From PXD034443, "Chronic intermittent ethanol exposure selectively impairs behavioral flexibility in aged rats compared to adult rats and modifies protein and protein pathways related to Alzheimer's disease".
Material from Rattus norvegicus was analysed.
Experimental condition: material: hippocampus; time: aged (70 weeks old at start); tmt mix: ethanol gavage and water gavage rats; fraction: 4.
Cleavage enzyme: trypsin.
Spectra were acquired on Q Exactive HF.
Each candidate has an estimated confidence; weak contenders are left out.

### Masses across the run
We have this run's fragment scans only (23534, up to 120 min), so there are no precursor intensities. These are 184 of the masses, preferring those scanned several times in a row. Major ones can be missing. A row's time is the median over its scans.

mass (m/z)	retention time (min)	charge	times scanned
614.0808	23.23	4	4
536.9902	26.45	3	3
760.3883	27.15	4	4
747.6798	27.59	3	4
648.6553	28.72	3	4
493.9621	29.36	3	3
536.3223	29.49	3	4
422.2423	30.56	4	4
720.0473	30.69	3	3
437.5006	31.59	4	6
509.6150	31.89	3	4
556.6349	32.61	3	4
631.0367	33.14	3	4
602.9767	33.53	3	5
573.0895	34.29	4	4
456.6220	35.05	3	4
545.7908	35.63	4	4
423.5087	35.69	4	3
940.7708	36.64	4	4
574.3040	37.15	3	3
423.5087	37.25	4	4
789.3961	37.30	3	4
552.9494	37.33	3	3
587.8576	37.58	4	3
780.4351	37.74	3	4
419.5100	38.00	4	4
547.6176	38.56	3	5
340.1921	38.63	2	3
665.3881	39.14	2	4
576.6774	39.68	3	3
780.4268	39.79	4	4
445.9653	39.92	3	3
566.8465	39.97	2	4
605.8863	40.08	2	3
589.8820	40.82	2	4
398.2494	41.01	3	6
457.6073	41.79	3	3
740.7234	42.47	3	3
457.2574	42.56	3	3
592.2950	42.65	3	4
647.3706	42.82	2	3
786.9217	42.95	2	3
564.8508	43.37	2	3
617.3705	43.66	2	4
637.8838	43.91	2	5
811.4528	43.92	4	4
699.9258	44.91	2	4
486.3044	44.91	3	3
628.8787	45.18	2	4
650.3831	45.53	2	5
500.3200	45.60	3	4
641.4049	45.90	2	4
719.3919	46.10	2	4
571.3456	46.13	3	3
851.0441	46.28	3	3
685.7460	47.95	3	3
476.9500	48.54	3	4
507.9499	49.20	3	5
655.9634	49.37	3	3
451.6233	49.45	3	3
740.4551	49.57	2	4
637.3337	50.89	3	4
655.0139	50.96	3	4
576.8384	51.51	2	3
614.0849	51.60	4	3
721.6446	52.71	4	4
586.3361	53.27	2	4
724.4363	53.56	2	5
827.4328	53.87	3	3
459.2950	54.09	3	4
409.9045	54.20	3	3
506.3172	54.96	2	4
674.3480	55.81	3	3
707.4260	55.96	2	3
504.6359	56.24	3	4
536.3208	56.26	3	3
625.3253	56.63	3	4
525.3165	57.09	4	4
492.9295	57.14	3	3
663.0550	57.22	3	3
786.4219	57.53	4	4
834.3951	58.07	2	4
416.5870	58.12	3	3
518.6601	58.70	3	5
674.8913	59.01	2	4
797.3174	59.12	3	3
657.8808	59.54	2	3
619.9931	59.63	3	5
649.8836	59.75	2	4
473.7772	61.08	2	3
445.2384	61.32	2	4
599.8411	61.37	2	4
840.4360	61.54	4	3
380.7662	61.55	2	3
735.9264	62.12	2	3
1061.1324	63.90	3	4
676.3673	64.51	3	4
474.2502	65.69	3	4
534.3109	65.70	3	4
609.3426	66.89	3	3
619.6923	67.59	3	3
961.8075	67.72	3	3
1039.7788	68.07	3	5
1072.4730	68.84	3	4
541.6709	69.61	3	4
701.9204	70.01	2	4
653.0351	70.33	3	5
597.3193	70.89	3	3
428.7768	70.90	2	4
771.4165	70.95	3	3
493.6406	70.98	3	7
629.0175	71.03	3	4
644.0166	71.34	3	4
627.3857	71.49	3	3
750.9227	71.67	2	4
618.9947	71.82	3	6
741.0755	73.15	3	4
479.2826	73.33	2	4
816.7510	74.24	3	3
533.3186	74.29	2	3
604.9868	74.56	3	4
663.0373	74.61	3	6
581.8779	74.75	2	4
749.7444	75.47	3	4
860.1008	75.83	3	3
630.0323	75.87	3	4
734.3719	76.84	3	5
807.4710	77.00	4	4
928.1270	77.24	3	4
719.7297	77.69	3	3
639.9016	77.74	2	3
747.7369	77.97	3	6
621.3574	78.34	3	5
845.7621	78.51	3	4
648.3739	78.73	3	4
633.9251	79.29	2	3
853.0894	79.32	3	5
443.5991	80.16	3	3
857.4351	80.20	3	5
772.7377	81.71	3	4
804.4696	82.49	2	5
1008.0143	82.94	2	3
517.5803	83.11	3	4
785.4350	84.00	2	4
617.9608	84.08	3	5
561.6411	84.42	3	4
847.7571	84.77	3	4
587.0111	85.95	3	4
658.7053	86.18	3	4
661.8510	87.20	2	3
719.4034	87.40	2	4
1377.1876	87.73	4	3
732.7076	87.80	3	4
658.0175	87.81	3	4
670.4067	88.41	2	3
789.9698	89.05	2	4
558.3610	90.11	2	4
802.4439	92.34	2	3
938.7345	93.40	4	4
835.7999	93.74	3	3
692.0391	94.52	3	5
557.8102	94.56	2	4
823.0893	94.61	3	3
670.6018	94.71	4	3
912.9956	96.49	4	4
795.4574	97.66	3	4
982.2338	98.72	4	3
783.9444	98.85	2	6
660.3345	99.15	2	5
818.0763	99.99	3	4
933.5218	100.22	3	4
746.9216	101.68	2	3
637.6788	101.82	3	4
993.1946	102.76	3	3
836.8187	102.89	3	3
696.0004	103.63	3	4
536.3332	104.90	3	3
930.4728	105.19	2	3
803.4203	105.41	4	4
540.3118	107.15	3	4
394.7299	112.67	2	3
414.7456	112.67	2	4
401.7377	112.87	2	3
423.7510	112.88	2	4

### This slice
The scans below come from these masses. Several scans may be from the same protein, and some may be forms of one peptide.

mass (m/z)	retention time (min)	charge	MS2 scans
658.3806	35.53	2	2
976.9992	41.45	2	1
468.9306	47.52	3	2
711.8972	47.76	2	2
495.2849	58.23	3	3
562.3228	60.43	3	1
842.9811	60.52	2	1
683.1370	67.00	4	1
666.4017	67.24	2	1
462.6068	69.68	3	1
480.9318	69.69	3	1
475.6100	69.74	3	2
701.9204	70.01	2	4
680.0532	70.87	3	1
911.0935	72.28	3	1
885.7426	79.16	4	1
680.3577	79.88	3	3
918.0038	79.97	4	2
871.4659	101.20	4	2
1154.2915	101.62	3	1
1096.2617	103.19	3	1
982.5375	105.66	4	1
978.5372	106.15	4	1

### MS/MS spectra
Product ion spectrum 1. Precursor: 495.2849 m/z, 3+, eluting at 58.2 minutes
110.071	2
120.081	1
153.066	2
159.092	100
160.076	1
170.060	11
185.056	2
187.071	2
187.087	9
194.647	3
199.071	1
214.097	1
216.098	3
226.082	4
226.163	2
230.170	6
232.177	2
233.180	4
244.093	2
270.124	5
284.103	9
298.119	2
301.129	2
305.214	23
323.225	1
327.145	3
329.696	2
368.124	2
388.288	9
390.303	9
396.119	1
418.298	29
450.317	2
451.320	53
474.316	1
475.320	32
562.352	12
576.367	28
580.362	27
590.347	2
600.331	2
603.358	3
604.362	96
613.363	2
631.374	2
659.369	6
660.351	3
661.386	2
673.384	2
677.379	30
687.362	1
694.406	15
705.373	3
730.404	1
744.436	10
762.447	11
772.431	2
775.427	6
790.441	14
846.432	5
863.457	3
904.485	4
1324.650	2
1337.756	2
Annotation:
451.32: y1 +K[TMTpro]
226.16: y1^2+
580.36: y2 +E
694.41: y3 +N
418.30: b1 +[TMTpro]-L
475.32: b2 +G
604.36: b3 +E
790.44: b4 +W
904.49: b5 +N
562.35: y2-H2O
677.38: y3-NH3
863.46: y4-NH3
772.43: b4-H2O
390.30: a1
576.37: a3
762.45: a4
187.07: internal GE
216.10: internal NE-CO
226.08: internal NE-H2O
244.09: internal NE
301.13: internal WN
159.09: W immonium
305.21: whole tag
Peptide: [TMTpro]-LGEWNEK[TMTpro]
Conf.: very high, 99%
From: Tumor protein D54 (Tpd52l2, Q6PCT3)

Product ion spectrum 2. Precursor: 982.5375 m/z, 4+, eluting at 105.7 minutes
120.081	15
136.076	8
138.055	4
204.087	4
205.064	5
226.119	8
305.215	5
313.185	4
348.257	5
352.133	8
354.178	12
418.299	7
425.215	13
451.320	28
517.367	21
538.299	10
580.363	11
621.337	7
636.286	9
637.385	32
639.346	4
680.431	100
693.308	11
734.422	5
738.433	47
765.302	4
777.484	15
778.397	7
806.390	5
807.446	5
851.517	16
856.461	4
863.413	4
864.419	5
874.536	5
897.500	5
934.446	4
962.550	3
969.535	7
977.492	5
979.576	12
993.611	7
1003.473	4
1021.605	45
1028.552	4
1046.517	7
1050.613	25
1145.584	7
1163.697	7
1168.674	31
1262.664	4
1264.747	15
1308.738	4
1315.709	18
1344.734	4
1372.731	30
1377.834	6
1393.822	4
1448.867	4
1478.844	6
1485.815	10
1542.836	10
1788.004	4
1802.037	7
Annotation:
451.32: y1 +K[TMTpro]
580.36: y2 +E
637.39: y3 +G
738.43: y4 +T
851.52: y5 +I
979.58: y6 +Q
1050.61: y7 +A
1163.70: y8 +I
1264.75: y9 +T
1377.83: y10 +I
1448.87: y11 +A
1802.04: y14 +PQQ
418.30: b1 +[TMTpro]-L
517.37: b2 +V
680.43: b3 +Y
777.48: b4 +P
874.54: b5 +P
1021.61: b6 +F
1168.67: b7 +F
1315.71: b8 +M[Oxidation]
1372.73: b9 +G
1485.82: b10 +L
1542.84: b11 +G
962.55: y6-NH3
1308.74: b9-CH4SO
1478.84: b11-CH4SO
993.61: a6
1344.73: a9
205.06: internal M[Oxidation]G
226.12: internal PQ
313.19: internal QAI
352.13: internal FM[Oxidation]G
354.18: internal PQQ
425.22: internal PQQA
538.30: internal PQQAI
636.29: internal PPFFM[Oxidation]
639.35: internal PQQAIT
693.31: internal PPFFM[Oxidation]G
120.08: F immonium
136.08: Y immonium
305.22: whole tag
Peptide: [TMTpro]-LVYPPFFM[Oxidation]GLGASVYYPQQAITIAQITGEK[TMTpro]
Conf.: very high, 99%
From: MICOS complex subunit (Apoo, M0R7V3)

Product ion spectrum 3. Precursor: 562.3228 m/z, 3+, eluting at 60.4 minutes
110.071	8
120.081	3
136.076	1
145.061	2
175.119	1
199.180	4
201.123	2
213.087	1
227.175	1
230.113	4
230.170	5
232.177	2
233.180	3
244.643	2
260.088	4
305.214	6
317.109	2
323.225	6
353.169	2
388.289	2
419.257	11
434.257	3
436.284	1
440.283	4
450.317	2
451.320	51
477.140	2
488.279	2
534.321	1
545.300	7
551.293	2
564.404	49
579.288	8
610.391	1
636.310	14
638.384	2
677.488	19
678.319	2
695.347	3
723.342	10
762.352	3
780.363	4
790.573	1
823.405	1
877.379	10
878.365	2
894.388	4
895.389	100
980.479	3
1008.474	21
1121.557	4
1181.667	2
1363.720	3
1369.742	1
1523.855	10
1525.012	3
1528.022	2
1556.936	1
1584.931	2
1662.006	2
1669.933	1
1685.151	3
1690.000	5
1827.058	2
Annotation:
451.32: y1 +K[TMTpro]
564.40: y2 +L
677.49: y3 +L
790.57: y4 +I
419.26: b1 +[TMTpro]-N
579.29: b2 +C[Carbamidomethyl]
636.31: b3 +G
723.34: b4 +S
780.36: b5 +G
895.39: b6 +D
1008.47: b7 +I
1121.56: b8 +L
762.35: b5-H2O
877.38: b6-H2O
878.37: b6-NH3
551.29: a2
695.35: a4
980.48: a7
145.06: internal GS
199.18: internal IL-CO
227.18: internal IL
260.09: internal SGD
317.11: internal GSGD
305.21: whole tag
Peptide: [TMTpro]-NC[Carbamidomethyl]GSGDILLK[TMTpro]
Conf.: very high, 99%
From: Similar to human chromosome 17 open reading frame 75 (C10h17orf75, D3ZEJ9)

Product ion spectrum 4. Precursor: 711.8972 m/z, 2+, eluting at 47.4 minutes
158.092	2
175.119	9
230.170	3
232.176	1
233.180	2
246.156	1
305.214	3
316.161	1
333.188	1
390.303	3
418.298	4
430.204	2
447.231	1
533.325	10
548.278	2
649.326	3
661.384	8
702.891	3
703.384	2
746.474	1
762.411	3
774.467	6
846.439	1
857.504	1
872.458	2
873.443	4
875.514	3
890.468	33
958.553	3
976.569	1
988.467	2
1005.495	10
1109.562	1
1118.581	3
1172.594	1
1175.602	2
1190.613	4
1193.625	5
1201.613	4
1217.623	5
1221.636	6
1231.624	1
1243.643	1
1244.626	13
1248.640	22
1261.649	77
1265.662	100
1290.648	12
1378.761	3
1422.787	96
Annotation:
175.12: y1 +R
246.16: y2 +A
333.19: y3 +S
447.23: y4 +N
548.28: y5 +T
649.33: y6 +T
762.41: y7 +L
890.47: y8 +Q
1005.50: y9 +D
418.30: b1 +[TMTpro]-L
533.33: b2 +D
661.38: b3 +Q
774.47: b4 +L
875.51: b5 +T
976.57: b6 +T
158.09: y1-NH3
316.16: y3-NH3
430.20: y4-NH3
872.46: y8-H2O
873.44: y8-NH3
988.47: y9-NH3
857.50: b5-H2O
958.55: b6-H2O
390.30: a1
746.47: a4
702.89: precursor-H2O^2+
703.38: precursor-NH3^2+
1422.79: precursor
305.21: whole tag
Peptide: [TMTpro]-LDQLTTNSAR
Conf.: very high, 99%
From: Glial fibrillary acidic protein (Gfap, P47819)

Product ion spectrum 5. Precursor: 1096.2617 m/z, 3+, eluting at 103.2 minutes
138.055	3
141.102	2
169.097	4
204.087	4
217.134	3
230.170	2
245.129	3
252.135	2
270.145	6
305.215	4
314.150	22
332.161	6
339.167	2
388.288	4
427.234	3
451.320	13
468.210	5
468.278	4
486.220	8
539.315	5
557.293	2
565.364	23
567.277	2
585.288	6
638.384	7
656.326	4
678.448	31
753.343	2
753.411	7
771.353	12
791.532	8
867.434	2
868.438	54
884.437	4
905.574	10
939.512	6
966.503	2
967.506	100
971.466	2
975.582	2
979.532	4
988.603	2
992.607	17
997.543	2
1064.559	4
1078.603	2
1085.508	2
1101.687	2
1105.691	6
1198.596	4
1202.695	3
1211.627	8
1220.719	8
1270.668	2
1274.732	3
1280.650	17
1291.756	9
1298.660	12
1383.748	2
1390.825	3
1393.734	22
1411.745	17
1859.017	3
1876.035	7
Annotation:
451.32: y1 +K[TMTpro]
565.36: y2 +N
678.45: y3 +I
791.53: y4 +I
905.57: y5 +N
992.61: y6 +S
1105.69: y7 +L
1220.72: y8 +D
1291.76: y9 +A
1390.83: y10 +V
1876.04: y15
468.28: b1 +[TMTpro]-Y
539.32: b2 +A
638.38: b3 +V
753.41: b4 +D
868.44: b5 +D
967.51: b6 +V
1064.56: b7 +P
1211.63: b8 +F
1298.66: b9 +S
1411.75: b10 +I
975.58: y6-NH3
1274.73: y9-NH3
1859.02: y15-NH3
1280.65: b9-H2O
1393.73: b10-H2O
939.51: a6
1270.67: a9
1383.75: a10
141.10: internal PA-CO
169.10: internal PA
217.13: internal PF-CO
245.13: internal PF
252.14: internal PAT-H2O
270.15: internal PAT
314.15: internal PFS-H2O
332.16: internal PFS
486.22: internal PATSE
585.29: internal PATSEV
305.22: whole tag
Peptide: [TMTpro]-YAVDDVPFSIPATSEVADLSNIINK[TMTpro]
Conf.: very high, 99%
From: Ribosome biogenesis protein WDR12 (Wdr12, P61480)

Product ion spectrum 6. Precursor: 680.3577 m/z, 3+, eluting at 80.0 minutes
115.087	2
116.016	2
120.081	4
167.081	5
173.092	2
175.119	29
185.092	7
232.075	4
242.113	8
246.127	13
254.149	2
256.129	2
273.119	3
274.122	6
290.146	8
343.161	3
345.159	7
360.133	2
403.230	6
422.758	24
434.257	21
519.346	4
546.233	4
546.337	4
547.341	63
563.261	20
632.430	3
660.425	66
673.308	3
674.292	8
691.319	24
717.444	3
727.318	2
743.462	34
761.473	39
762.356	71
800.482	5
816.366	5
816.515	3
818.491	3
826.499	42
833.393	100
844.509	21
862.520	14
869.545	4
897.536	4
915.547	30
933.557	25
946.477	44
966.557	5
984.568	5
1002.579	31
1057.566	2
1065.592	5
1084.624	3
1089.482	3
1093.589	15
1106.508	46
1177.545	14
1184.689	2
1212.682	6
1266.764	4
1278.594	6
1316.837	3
Annotation:
175.12: y1 +R
290.15: y2 +D
403.23: y3 +I
563.26: y4 +C[Carbamidomethyl]
691.32: y5 +Q
762.36: y6 +A
833.39: y7 +A
946.48: y8 +L
1106.51: y9 +C[Carbamidomethyl]
1177.55: y10 +A
1278.59: y11 +T
434.26: b1 +[TMTpro]-E
547.34: b2 +I
660.43: b3 +L
761.47: b4 +T
862.52: b5 +T
933.56: b6 +A
1093.59: b7 +C[Carbamidomethyl]
273.12: y2-NH3
546.23: y4-NH3
673.31: y5-H2O
674.29: y5-NH3
816.37: y7-NH3
1089.48: y9-NH3
743.46: b4-H2O
844.51: b5-H2O
915.55: b6-H2O
519.35: a2
632.43: a3
1065.59: a7
173.09: internal TA
232.08: internal AC[Carbamidomethyl]
246.13: internal C[Carbamidomethyl]L-CO
274.12: internal C[Carbamidomethyl]L
345.16: internal AC[Carbamidomethyl]L
360.13: internal AQC[Carbamidomethyl]
Peptide: [TMTpro]-EILTTAC[Carbamidomethyl]LAAQC[Carbamidomethyl]IDR
Conf.: very high, 99%
From: Myotubularin-related protein 9 (Mtmr9, A6K6G4)

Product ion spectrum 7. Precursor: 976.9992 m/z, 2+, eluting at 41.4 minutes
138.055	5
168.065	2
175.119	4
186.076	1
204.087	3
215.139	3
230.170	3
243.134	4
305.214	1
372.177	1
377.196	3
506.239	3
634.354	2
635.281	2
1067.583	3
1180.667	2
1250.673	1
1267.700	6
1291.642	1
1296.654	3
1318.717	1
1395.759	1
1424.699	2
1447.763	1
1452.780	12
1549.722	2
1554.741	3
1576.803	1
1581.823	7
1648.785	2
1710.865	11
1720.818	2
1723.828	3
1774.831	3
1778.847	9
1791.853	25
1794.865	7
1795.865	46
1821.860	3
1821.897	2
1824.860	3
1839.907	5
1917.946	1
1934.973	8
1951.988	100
Annotation:
175.12: y1 +R
377.20: y3 +MA
506.24: y4 +E
635.28: y5 +E
1067.58: y6 +K[TMTpro]
1180.67: y7 +L
1267.70: y8 +S
634.35: y8^2+
1395.76: y9 +Q
1452.78: y10 +G
1581.82: y11 +E
1710.87: y12 +E
1839.91: y13 +E
243.13: b2 +LE
372.18: b3 +E
1318.72: b9
1447.76: b10 +E
1576.80: b11 +E
1250.67: y8-NH3
1821.90: y13-H2O
215.14: a2
305.21: whole tag
Peptide: LEEEGQSLK[TMTpro]EEMAR
Conf.: very high, 99%
From: Glial fibrillary acidic protein (Gfap, P47819)

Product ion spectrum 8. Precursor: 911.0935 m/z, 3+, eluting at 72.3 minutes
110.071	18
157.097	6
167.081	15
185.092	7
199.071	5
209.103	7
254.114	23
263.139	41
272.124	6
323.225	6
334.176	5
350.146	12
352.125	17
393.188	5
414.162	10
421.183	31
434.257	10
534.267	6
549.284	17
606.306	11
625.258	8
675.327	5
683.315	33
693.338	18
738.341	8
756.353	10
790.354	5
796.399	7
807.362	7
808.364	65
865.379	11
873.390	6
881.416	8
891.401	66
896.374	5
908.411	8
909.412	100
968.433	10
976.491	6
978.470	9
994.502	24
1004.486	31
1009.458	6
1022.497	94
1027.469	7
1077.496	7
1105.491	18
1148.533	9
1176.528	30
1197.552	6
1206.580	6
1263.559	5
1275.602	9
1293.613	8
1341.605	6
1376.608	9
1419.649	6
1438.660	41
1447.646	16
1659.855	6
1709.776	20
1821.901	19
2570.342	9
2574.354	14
Annotation:
263.14: y2 +PF
334.18: y3 +A
683.32: y6 +PDH
796.40: y7 +L
1197.55: y11
1341.61: y13 +GS
1438.66: y14 +P
1709.78: y17 +PSS
434.26: b1 +[TMTpro]-E
549.28: b2 +N[Deamidated]
606.31: b3 +G
693.34: b4 +S
808.36: b5 +D
909.41: b6 +T
1022.50: b7 +L
1206.58: b9 +PS
1293.61: b10 +S
675.33: b4-H2O
790.35: b5-H2O
891.40: b6-H2O
1004.49: b7-H2O
1275.60: b10-H2O
881.42: a6
994.50: a7
157.10: internal PS-CO
167.08: internal PS-H2O
185.09: internal PS
209.10: internal HA
254.11: internal PSS-H2O
272.12: internal PSS
350.15: internal PDH
414.16: internal PGSGD
421.18: internal PDHA
110.07: H immonium
Peptide: [TMTpro]-EN[Deamidated]GSDTLPSSPGSGDQTLPDHAPF
Conf.: very high, 99%
From: Tumor protein D54 (Tpd52l2, Q6PCT3)

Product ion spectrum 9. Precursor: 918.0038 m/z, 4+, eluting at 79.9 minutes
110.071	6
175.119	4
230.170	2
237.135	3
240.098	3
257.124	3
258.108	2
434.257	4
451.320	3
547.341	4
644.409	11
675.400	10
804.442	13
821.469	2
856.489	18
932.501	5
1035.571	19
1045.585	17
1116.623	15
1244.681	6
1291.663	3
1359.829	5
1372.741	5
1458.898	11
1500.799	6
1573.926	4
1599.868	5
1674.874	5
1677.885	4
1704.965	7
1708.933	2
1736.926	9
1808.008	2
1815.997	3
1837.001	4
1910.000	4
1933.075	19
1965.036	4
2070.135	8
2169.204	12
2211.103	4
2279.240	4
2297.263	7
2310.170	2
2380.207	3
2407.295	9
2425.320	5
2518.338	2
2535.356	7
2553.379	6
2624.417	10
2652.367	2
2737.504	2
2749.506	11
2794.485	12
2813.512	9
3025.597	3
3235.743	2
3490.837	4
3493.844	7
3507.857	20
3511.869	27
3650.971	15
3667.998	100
Annotation:
175.12: y1 +R
644.41: y6
856.49: y8 +PD
1359.83: y10 +AK[TMTpro]
1458.90: y11 +V
1573.93: y12 +D
1704.97: y13 +M
1933.08: y15 +VE
2070.14: y16 +H
1035.57: y16^2+
2169.20: y17 +V
2297.26: y18 +Q
2425.32: y19 +Q
2553.38: y20 +Q
2624.42: y21 +A
2737.50: y22 +L
3235.74: y26
434.26: b1 +[TMTpro]-E
547.34: b2 +L
675.40: b3 +Q
804.44: b4 +E
932.50: b5 +Q
1045.59: b6 +L
1116.62: b7 +A
1244.68: b8 +Q
1372.74: b9 +Q
1500.80: b10 +Q
1599.87: b11 +V
1736.93: b12 +H
1965.04: b14 +VE
2211.10: b16 +MD
2310.17: b17 +V
2813.51: b19 +AK[TMTpro]
3025.60: b21 +PD
1816.00: y14-H2O
2279.24: y18-H2O
2407.30: y19-H2O
2535.36: y20-H2O
1708.93: a12
237.14: internal VH
240.10: internal QE-H2O
257.12: internal QQ
258.11: internal QE
110.07: H immonium
Peptide: [TMTpro]-ELQEQLAQQQVHVEMDVAK[TMTpro]PDLTAALR
Conf.: very high, 99%
From: Glial fibrillary acidic protein (Gfap, P47819)

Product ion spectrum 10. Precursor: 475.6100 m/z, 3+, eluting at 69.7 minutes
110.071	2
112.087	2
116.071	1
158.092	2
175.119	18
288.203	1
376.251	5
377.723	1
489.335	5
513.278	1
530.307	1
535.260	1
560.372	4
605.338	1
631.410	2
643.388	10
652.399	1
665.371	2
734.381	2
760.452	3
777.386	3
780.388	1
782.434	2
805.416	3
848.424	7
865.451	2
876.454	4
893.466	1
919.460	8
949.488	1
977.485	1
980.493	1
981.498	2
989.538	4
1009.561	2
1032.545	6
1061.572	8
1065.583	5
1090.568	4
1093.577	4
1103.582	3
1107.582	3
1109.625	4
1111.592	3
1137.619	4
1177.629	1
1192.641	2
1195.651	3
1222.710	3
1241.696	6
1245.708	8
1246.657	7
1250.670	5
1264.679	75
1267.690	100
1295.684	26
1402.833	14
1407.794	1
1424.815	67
Annotation:
175.12: y1 +R
288.20: y2 +L
530.31: y4 +NQ
643.39: y5 +L
865.45: y7 +AE[Cation:Na]
376.25: b1 +[TMTpro]-A
489.34: b2 +L
560.37: b3 +A
631.41: b4 +A
782.43: b5 +E[Cation:Na]
1009.56: b7 +LN
1137.62: b8 +Q
158.09: y1-NH3
513.28: y4-NH3
777.39: y6-NH3
848.42: y7-NH3
919.46: y8-NH3
1032.55: y9-NH3
1109.63: a8
1424.82: precursor
112.09: R-NH3 immonium
Peptide: [TMTpro]-ALAAELNQLR plus a sodium ion in place of a proton (+21.982 Da), site not determined
Conf.: high, 90%
From: Glial fibrillary acidic protein (Gfap, P47819)

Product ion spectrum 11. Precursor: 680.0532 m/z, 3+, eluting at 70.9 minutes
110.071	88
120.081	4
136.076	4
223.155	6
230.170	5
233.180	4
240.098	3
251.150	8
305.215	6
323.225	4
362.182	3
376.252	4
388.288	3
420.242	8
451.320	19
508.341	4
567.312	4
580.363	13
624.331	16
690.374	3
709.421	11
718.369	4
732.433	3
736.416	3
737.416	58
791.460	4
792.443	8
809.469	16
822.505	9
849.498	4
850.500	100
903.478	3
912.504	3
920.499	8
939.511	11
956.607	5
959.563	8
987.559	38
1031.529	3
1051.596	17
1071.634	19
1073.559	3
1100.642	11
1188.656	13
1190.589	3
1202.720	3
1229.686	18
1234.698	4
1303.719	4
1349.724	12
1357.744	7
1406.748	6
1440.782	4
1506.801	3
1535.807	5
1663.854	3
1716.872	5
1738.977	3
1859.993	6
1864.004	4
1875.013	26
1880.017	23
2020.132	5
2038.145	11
Annotation:
451.32: y1 +K[TMTpro]
580.36: y2 +E
809.47: y4 +QT
1051.60: y6 +LE
1188.66: y7 +H
420.24: b1 +[TMTpro]-D
567.31: b2 +F
624.33: b3 +G
737.42: b4 +L
850.50: b5 +L
987.56: b6 +H
1100.64: b7 +L
1229.69: b8 +E
1357.74: b9 +Q
791.46: y4-H2O
792.44: y4-NH3
920.50: y5-H2O
1440.78: b10-H2O
709.42: a4
822.51: a5
959.56: a6
2038.15: precursor
223.16: internal LH-CO
251.15: internal LH
110.07: H immonium
120.08: F immonium
305.22: whole tag
Peptide: [TMTpro]-DFGLLHLEQTEK[TMTpro]
Conf.: very high, 99%
From: RING-type E3 ubiquitin transferase (Dzip3, D4A1V8)

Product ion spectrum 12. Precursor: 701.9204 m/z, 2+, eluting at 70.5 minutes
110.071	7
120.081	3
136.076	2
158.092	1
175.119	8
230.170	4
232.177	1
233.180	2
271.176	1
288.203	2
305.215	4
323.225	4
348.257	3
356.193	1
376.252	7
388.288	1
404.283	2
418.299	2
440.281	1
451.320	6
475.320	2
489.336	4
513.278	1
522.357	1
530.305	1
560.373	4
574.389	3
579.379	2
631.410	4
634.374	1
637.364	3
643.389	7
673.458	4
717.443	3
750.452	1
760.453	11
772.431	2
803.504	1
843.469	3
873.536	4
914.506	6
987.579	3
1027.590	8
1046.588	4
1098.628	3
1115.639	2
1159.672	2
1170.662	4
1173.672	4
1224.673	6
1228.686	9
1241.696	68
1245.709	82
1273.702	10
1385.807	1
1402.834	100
Against scan 10, the neutral mass is about 21.98 Da lighter. Shared peaks include that scan's b1, b2, b3, b4, y1, y2, y4 and y5. Shifted by that mass: that scan's b5 to 760.45, b7 to 987.58, b8 to 1115.64, y7 to 843.47.
Annotation:
175.12: y1 +R
288.20: y2 +L
530.31: y4 +NQ
643.39: y5 +L
772.43: y6 +E
843.47: y7 +A
914.51: y8 +A
1027.59: y9 +L
376.25: b1 +[TMTpro]-A
489.34: b2 +L
560.37: b3 +A
631.41: b4 +A
760.45: b5 +E
873.54: b6 +L
987.58: b7 +N
1115.64: b8 +Q
158.09: y1-NH3
271.18: y2-NH3
513.28: y4-NH3
348.26: a1
1402.83: precursor
305.22: whole tag
Peptide: [TMTpro]-ALAAELNQLR
Conf.: very high, 99%
From: Glial fibrillary acidic protein (Gfap, P47819)

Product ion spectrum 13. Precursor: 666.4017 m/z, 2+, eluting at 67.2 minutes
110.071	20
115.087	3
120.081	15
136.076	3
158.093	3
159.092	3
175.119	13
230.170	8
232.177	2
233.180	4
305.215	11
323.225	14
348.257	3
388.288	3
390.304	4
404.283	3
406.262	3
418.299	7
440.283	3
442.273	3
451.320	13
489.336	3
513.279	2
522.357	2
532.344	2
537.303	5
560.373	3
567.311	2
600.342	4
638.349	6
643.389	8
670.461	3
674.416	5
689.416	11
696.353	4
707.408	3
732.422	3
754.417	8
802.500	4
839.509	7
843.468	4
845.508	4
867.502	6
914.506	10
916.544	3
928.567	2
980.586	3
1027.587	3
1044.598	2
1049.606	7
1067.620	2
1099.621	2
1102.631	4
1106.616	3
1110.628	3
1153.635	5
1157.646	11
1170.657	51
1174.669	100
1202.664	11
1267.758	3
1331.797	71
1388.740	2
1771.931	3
Relative to scan 12, this peptide measures about 71.04 Da lighter. Shared peaks include scan 12's y1, y5, y7 and y8. Shifted by that mass: that scan's b2 to 418.30 (b1 here), b3 to 489.34 (b2 here), b4 to 560.37 (b3 here), b5 to 689.42 (b4 here), b6 to 802.50 (b5 here).
Annotation:
175.12: y1 +R
643.39: y5
843.47: y7 +AE
914.51: y8 +A
418.30: b1 +[TMTpro]-L
489.34: b2 +A
560.37: b3 +A
689.42: b4 +E
802.50: b5 +L
916.54: b6 +N
1044.60: b7 +Q
158.09: y1-NH3
513.28: y4-NH3
754.42: y6-H2O
390.30: a1
1331.80: precursor
305.22: whole tag
Peptide: [TMTpro]-LAAELNQLR
Conf.: very high, 99%
From: Glial fibrillary acidic protein (Gfap, P47819)

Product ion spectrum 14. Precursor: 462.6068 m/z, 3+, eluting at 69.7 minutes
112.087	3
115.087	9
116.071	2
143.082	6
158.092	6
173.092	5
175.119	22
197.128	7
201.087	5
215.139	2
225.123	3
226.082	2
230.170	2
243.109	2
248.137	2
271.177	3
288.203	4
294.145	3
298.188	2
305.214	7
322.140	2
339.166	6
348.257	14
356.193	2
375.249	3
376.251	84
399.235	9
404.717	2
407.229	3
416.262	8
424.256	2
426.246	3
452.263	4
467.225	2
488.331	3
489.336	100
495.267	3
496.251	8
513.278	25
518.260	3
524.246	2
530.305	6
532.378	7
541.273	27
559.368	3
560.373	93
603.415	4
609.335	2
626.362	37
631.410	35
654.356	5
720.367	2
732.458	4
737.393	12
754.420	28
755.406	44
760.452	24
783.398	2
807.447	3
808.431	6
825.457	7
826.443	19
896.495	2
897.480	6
Annotation: no assignments
Peptide: unknown

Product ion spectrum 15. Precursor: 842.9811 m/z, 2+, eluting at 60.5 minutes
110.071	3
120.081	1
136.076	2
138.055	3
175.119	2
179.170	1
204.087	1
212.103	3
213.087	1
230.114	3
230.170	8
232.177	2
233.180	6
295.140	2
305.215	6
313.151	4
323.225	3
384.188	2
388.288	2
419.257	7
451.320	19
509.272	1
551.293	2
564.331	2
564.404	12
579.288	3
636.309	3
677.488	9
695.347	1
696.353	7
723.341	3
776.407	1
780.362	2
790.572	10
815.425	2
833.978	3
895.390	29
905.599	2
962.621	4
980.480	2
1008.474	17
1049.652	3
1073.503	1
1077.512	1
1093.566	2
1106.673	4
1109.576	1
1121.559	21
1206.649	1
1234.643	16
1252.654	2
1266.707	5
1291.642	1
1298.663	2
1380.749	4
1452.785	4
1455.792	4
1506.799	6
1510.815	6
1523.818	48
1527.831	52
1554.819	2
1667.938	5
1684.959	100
The same neutral mass as scan 3, in a different charge state and at about the same time. Shared peaks include scan 3's b5, b6, b7, b8, y1, y2, y3 and y4.
Annotation:
451.32: y1 +K[TMTpro]
564.40: y2 +L
677.49: y3 +L
790.57: y4 +I
905.60: y5 +D
962.62: y6 +G
1049.65: y7 +S
1106.67: y8 +G
1266.71: y9 +C[Carbamidomethyl]
419.26: b1 +[TMTpro]-N
579.29: b2 +C[Carbamidomethyl]
636.31: b3 +G
723.34: b4 +S
780.36: b5 +G
895.39: b6 +D
1008.47: b7 +I
1121.56: b8 +L
1234.64: b9 +L
551.29: a2
695.35: a4
980.48: a7
1093.57: a8
1206.65: a9
833.98: precursor-H2O^2+
1684.96: precursor
305.22: whole tag
Peptide: [TMTpro]-NC[Carbamidomethyl]GSGDILLK[TMTpro]
Conf.: very high, 99%
From: Similar to human chromosome 17 open reading frame 75 (C10h17orf75, D3ZEJ9)

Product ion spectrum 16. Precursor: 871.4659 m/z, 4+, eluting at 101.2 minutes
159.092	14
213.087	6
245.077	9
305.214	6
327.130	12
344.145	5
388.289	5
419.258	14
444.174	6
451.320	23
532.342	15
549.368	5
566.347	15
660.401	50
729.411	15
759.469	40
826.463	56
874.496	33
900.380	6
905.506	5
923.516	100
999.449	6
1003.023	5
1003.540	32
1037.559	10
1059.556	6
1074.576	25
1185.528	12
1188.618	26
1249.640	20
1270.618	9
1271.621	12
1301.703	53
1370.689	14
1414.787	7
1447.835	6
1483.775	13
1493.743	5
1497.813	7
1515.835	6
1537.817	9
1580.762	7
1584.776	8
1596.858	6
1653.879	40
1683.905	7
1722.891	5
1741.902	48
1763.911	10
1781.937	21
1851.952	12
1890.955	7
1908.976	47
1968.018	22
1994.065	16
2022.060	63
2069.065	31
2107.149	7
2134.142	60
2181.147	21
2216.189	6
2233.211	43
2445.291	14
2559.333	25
Annotation:
451.32: y1 +K[TMTpro]
566.35: y2 +D
729.41: y3 +Y
826.46: y4 +P
923.52: y5 +P
1037.56: y6 +N
1271.62: y8 +PD[Cation:Na]
1370.69: y9 +V
1483.78: y10 +I
1596.86: y11 +L
1653.88: y12 +G
1781.94: y13 +Q
1968.02: y14 +W
2069.07: y15 +T
419.26: b1 +[TMTpro]-N
532.34: b2 +I
660.40: b3 +Q
759.47: b4 +V
874.50: b5 +D
1003.54: b6 +E
1074.58: b7 +A
1188.62: b8 +N
1301.70: b9 +L
1414.79: b10 +L
1515.84: b11 +T
905.51: y5-H2O
1497.81: b11-H2O
1683.91: b12-H2O
245.08: internal DE
344.15: internal VDE
159.09: W immonium
305.21: whole tag
Peptide: [TMTpro]-NIQVDEANLLTWQGLIVPDNPPYDK[TMTpro] with a sodium ion in place of a proton (+21.982 Da); the site is not settled
Conf.: high, 90%
From: E2 ubiquitin-conjugating enzyme (Ube2l3, D3Z8W5)

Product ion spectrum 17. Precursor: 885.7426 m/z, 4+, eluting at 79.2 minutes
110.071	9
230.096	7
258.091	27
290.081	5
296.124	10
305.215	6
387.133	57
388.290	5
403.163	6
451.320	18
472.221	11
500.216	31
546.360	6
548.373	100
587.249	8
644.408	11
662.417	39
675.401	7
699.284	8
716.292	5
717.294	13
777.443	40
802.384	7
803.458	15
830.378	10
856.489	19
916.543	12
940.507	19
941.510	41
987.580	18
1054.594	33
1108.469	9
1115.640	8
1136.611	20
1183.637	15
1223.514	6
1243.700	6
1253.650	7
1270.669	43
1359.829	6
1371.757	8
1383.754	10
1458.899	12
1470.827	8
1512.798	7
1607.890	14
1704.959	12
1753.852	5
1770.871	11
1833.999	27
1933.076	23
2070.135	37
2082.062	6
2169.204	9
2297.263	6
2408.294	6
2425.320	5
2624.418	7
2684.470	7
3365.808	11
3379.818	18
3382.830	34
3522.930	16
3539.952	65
Compared with scan 9, the neutral mass is about 129.04 Da lighter. Shared peaks include that scan's y11, y13, y15, y16, y17, y18, y19 and y21. Moved by the same mass: scan 9's b3 to 546.36 (b2 here), b4 to 675.40 (b3 here), b5 to 803.46 (b4 here), b6 to 916.54 (b5 here), b7 to 987.58 (b6 here).
Annotation:
644.41: y6
856.49: y8 +PD
1359.83: y10 +AK[TMTpro]
1458.90: y11 +V
1704.96: y13 +MD
1834.00: y14 +E
1933.08: y15 +V
2070.14: y16 +H
2169.20: y17 +V
2297.26: y18 +Q
2425.32: y19 +Q
2624.42: y21 +AQ
546.36: b2 +[TMTpro]-LQ
675.40: b3 +E
803.46: b4 +Q
916.54: b5 +L
987.58: b6 +A
1115.64: b7 +Q
1243.70: b8 +Q
1371.76: b9 +Q
1470.83: b10 +V
1607.89: b11 +H
2082.06: b15
2684.47: b18 +VAK[TMTpro]
2408.29: y19-NH3
3539.95: precursor
110.07: H immonium
305.22: whole tag
Peptide: [TMTpro]-LQEQLAQQQVHVEMDVAK[TMTpro]PDLTAALR
Conf.: very high, 99%
From: Glial fibrillary acidic protein (Gfap, P47819)

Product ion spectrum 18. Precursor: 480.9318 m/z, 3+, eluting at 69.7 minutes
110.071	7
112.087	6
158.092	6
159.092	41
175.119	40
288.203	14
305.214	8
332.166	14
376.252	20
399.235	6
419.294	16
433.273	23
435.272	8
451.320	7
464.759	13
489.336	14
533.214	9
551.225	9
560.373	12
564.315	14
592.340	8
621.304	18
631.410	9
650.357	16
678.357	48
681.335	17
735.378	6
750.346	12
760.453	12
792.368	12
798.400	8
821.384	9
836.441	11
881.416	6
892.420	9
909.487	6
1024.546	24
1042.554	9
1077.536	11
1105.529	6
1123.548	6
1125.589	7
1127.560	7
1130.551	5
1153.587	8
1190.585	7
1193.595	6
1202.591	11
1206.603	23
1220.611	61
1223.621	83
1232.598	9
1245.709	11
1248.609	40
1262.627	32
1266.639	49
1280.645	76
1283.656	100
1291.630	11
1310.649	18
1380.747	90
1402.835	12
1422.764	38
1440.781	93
Annotation:
175.12: y1 +R
288.20: y2 +L
881.42: y7
376.25: b1 +[TMTpro]-A
489.34: b2 +L
560.37: b3 +A
631.41: b4 +A
798.40: b5 +E[Cation:Ca]
1153.59: b8 +LNQ
158.09: y1-NH3
399.24: y3-NH3
792.37: y6-H2O
1125.59: a8
1440.78: precursor
112.09: R-NH3 immonium
305.21: whole tag
Peptide: [TMTpro]-ALAAELNQLR with a calcium ion in place of two protons (+37.947 Da) (unlocalised)
Conf.: low, 40%
From: Glial fibrillary acidic protein (Gfap, P47819), if the peptide is right

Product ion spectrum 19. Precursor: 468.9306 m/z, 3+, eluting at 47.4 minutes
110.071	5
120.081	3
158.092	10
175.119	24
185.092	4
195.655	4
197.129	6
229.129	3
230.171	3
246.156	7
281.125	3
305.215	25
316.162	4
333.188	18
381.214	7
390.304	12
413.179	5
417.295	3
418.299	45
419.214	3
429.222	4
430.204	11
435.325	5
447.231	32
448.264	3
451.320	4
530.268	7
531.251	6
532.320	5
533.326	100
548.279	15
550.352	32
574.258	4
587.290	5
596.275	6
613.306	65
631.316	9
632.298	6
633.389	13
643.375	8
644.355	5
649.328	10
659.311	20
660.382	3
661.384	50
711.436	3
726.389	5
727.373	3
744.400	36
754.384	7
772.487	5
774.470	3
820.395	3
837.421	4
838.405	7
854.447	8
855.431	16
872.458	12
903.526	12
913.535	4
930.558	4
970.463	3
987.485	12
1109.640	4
Compared with scan 4, the neutral mass is about 18.01 Da lighter. Shared peaks include scan 4's b2, b3, b4, y1, y2, y3, y4 and y5. Shifted by that mass: that scan's y6 to 631.32, y7 to 744.40, y8 to 872.46, y9 to 987.49.
Annotation:
175.12: y1 +R
246.16: y2 +A
333.19: y3 +S
447.23: y4 +N
548.28: y5 +T
631.32: y6 +T[Dehydrated]
316.16: y6^2+
744.40: y7 +L
872.46: y8 +Q
987.49: y9 +D
418.30: b1 +[TMTpro]-L
533.33: b2 +D
661.38: b3 +Q
774.47: b4 +L
158.09: y1-NH3
229.13: y2-NH3
429.22: y4-H2O
430.20: y4-NH3
530.27: y5-H2O
531.25: y5-NH3
613.31: y6-H2O
726.39: y7-H2O
727.37: y7-NH3
854.45: y8-H2O
855.43: y8-NH3
970.46: y9-NH3
643.38: b3-H2O
644.36: b3-NH3
390.30: a1
633.39: a3
185.09: internal T[Dehydrated]T
197.13: internal LT[Dehydrated]
305.22: whole tag
Peptide: [TMTpro]-LDQLT[Dehydrated]TNSAR
Conf.: moderate, 70%
From: Glial fibrillary acidic protein (Gfap, P47819), if the peptide is right

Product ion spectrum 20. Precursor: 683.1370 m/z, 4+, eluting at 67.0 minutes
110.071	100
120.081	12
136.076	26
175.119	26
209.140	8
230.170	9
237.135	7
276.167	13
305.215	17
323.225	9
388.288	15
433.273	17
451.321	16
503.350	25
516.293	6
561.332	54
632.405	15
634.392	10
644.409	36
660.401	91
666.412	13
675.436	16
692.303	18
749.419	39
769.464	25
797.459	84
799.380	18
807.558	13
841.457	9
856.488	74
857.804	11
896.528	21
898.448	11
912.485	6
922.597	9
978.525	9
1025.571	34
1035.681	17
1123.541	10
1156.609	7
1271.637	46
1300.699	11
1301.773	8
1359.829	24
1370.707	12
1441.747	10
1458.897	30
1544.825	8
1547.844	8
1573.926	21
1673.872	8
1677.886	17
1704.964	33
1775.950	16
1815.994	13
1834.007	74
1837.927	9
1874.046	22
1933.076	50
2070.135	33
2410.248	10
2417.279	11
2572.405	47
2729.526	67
Compared with scan 17, this peptide measures about 810.42 Da lighter. The peaks in common include scan 17's y6, y8, y10, y11, y13, y14, y15 and y16. Moved by the same mass: that scan's b8 to 433.27 (b1 here), b9 to 561.33 (b2 here), b10 to 660.40 (b3 here), b11 to 797.46 (b4 here), b15 to 1271.64 (b8 here).
Annotation:
175.12: y1 +R
644.41: y6
856.49: y8 +PD
1359.83: y10 +AK[TMTpro]
1458.90: y11 +V
1573.93: y12 +D
1704.96: y13 +M
1834.01: y14 +E
1933.08: y15 +V
2070.14: y16 +H
433.27: b1 +[TMTpro]-Q
561.33: b2 +Q
660.40: b3 +V
797.46: b4 +H
896.53: b5 +V
1025.57: b6 +E
1156.61: b7 +M
1271.64: b8 +D
1370.71: b9 +V
1441.75: b10 +A
1874.05: b11 +K[TMTpro]
1815.99: y14-H2O
632.41: a3
769.46: a4
2729.53: precursor
209.14: internal VH-CO
237.14: internal VH
110.07: H immonium
305.22: whole tag
Peptide: [TMTpro]-QQVHVEMDVAK[TMTpro]PDLTAALR
Conf.: very high, 99%
From: Glial fibrillary acidic protein (Gfap, P47819)

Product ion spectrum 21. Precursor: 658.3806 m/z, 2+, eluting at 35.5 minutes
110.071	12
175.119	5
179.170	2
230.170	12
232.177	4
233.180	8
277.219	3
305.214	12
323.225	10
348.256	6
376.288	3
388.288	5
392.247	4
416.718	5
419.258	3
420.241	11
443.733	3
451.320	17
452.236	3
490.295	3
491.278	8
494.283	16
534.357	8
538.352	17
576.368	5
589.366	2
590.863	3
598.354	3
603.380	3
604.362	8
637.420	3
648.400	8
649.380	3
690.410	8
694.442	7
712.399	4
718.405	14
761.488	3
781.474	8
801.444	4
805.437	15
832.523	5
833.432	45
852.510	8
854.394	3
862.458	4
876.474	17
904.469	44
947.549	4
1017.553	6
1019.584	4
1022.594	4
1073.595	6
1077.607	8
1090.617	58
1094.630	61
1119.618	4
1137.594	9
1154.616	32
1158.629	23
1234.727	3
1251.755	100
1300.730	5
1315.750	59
Annotation:
451.32: y1 +K[TMTpro]
598.35: y2 +M[Oxidation]
712.40: y4 +GG
604.36: b3 +[TMTpro]-AVE
718.41: b5 +GG
534.36: y2-CH4SO
648.40: y4-CH4SO
801.44: b6-CH4SO
348.26: a1
576.37: a3
690.41: a5
649.38: precursor-H2O^2+
1315.75: precursor
305.21: whole tag
Peptide: [TMTpro]-AVEGGM[Oxidation]K[TMTpro]
Conf.: high, 90%
From: CD63 antigen (Cd63, P28648)

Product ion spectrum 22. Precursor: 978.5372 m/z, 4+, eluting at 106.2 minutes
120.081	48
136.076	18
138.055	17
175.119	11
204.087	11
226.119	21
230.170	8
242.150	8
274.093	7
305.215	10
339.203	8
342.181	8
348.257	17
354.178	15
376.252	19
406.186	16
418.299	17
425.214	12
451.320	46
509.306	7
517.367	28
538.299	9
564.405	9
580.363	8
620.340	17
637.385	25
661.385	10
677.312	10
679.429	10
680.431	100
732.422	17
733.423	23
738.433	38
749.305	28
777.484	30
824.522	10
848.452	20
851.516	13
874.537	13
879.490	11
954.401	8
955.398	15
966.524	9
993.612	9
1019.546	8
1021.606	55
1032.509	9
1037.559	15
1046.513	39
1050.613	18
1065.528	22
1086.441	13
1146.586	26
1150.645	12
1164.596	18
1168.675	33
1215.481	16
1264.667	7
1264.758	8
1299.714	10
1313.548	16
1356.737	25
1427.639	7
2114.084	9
Relative to scan 2, the neutral mass is about 16.00 Da lighter. Recurring here: that scan's b6, b7, y1, y2, y3, y4, y5 and y7. Shifted by that mass: scan 2's b8 to 1299.71, b9 to 1356.74.
Annotation:
451.32: y1 +K[TMTpro]
580.36: y2 +E
637.39: y3 +G
738.43: y4 +T
851.52: y5 +I
1050.61: y7 +AQ
418.30: b1 +[TMTpro]-L
517.37: b2 +V
680.43: b3 +Y
777.48: b4 +P
874.54: b5 +P
1021.61: b6 +F
1168.68: b7 +F
1299.71: b8 +M
1356.74: b9 +G
993.61: a6
226.12: internal PQ
242.15: internal QI
342.18: internal PPF
354.18: internal PQQ
425.21: internal PQQA
538.30: internal PQQAI
677.31: internal PPFFMG
120.08: F immonium
136.08: Y immonium
305.22: whole tag
Peptide: [TMTpro]-LVYPPFFMGLGASVYYPQQAITIAQITGEK[TMTpro]
Conf.: very high, 99%
From: MICOS complex subunit (Apoo, M0R7V3)

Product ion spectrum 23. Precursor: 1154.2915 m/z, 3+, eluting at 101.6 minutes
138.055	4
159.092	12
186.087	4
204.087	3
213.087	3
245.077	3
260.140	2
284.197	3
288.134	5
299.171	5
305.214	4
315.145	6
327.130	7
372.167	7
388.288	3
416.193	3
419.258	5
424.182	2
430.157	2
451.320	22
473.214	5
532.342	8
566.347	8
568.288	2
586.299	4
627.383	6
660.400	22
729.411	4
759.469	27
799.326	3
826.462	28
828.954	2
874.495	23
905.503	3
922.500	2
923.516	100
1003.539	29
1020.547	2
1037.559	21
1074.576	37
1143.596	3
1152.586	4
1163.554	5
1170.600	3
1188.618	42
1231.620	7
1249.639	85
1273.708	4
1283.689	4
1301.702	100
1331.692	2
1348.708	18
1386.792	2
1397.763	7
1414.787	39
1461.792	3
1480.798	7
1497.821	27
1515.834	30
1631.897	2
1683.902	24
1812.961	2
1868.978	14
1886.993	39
Against scan 16, this peptide measures about 21.98 Da lighter. The peaks in common include scan 16's b10, b11, y1, y2, y3, y4, y5 and y6. Moved by the same mass: that scan's y8 to 1249.64, y9 to 1348.71, y10 to 1461.79, y12 to 1631.90.
Annotation:
451.32: y1 +K[TMTpro]
566.35: y2 +D
729.41: y3 +Y
826.46: y4 +P
923.52: y5 +P
1037.56: y6 +N
1152.59: y7 +D
1249.64: y8 +P
1348.71: y9 +V
1461.79: y10 +I
1631.90: y12 +GL
419.26: b1 +[TMTpro]-N
532.34: b2 +I
660.40: b3 +Q
759.47: b4 +V
874.50: b5 +D
1003.54: b6 +E
1074.58: b7 +A
1188.62: b8 +N
1301.70: b9 +L
1414.79: b10 +L
1515.83: b11 +T
1886.99: b14 +WQG
905.50: y5-H2O
568.29: y7-NH3^2+
1231.62: y8-H2O
1331.69: y9-NH3
1170.60: b8-H2O
1283.69: b9-H2O
1397.76: b10-NH3
1497.82: b11-H2O
1683.90: b12-H2O
1812.96: b13-NH3
1868.98: b14-H2O
1273.71: a9
1386.79: a10
186.09: internal AN
213.09: internal PD
245.08: internal DE
260.14: internal TW-CO
284.20: internal GLI
288.13: internal TW
299.17: internal ANL
315.15: internal WQ
327.13: internal PDN
372.17: internal WQG
416.19: internal TWQ
424.18: internal PDNP
430.16: internal DEAN
473.21: internal TWQG
159.09: W immonium
305.21: whole tag
Peptide: [TMTpro]-NIQVDEANLLTWQGLIVPDNPPYDK[TMTpro]
Conf.: very high, 99%
From: E2 ubiquitin-conjugating enzyme (Ube2l3, D3Z8W5)

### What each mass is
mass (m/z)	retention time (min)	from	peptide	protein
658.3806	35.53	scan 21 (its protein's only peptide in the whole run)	[TMTpro]-AVEGGM[Oxidation]K[TMTpro]	Cd63 (rests on one peptide)
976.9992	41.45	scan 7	LEEEGQSLK[TMTpro]EEMAR	Gfap
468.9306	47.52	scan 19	[TMTpro]-LDQLT[Dehydrated]TNSAR (uncertain)	Gfap, if the peptide is right
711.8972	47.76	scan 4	[TMTpro]-LDQLTTNSAR	Gfap
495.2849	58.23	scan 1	[TMTpro]-LGEWNEK[TMTpro]	Tpd52l2
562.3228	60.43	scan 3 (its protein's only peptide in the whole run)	[TMTpro]-NC[Carbamidomethyl]GSGDILLK[TMTpro]	C10h17orf75 (rests on one peptide)
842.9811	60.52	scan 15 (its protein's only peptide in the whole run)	[TMTpro]-NC[Carbamidomethyl]GSGDILLK[TMTpro]	C10h17orf75 (rests on one peptide)
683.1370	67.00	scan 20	[TMTpro]-QQVHVEMDVAK[TMTpro]PDLTAALR	Gfap
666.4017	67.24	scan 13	[TMTpro]-LAAELNQLR	Gfap
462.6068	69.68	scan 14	not assigned	-
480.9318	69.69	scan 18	[TMTpro]-ALAAELNQLR + a calcium ion in place of two protons (+37.947 Da) (site open) (only a guess)	Gfap, if the peptide is right
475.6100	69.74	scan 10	[TMTpro]-ALAAELNQLR, carrying a sodium ion in place of a proton (+21.982 Da) at an undetermined site	Gfap
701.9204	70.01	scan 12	[TMTpro]-ALAAELNQLR	Gfap
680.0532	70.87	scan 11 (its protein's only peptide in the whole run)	[TMTpro]-DFGLLHLEQTEK[TMTpro]	Dzip3 (rests on one peptide)
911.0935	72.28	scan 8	[TMTpro]-EN[Deamidated]GSDTLPSSPGSGDQTLPDHAPF	Tpd52l2
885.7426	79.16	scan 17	[TMTpro]-LQEQLAQQQVHVEMDVAK[TMTpro]PDLTAALR	Gfap
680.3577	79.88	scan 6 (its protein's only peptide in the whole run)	[TMTpro]-EILTTAC[Carbamidomethyl]LAAQC[Carbamidomethyl]IDR	Mtmr9 (rests on one peptide)
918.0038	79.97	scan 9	[TMTpro]-ELQEQLAQQQVHVEMDVAK[TMTpro]PDLTAALR	Gfap
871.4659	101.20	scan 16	[TMTpro]-NIQVDEANLLTWQGLIVPDNPPYDK[TMTpro] with a sodium ion in place of a proton (+21.982 Da) (unlocalised)	Ube2l3
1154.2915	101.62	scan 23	[TMTpro]-NIQVDEANLLTWQGLIVPDNPPYDK[TMTpro]	Ube2l3
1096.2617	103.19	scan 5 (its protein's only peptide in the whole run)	[TMTpro]-YAVDDVPFSIPATSEVADLSNIINK[TMTpro]	Wdr12 (rests on one peptide)
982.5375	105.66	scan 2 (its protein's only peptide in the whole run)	[TMTpro]-LVYPPFFM[Oxidation]GLGASVYYPQQAITIAQITGEK[TMTpro]	Apoo (rests on one peptide)
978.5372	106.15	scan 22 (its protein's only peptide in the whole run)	[TMTpro]-LVYPPFFMGLGASVYYPQQAITIAQITGEK[TMTpro]	Apoo (rests on one peptide)

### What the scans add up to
- Scans 1 and 8: 2 peptides of Tumor protein D54 (Tpd52l2, Q6PCT3). These scans cover residues 113-119 and 197-220 of its 220 residues.
- Scans 4, 7, 9, 10, 12, 13, 17 and 20: 7 peptides of Glial fibrillary acidic protein (Gfap, P47819). These scans cover residues 94-103, 125-134, 208-234 and 329-342 of its 430 residues. Scans 18 and 19 may belong here too.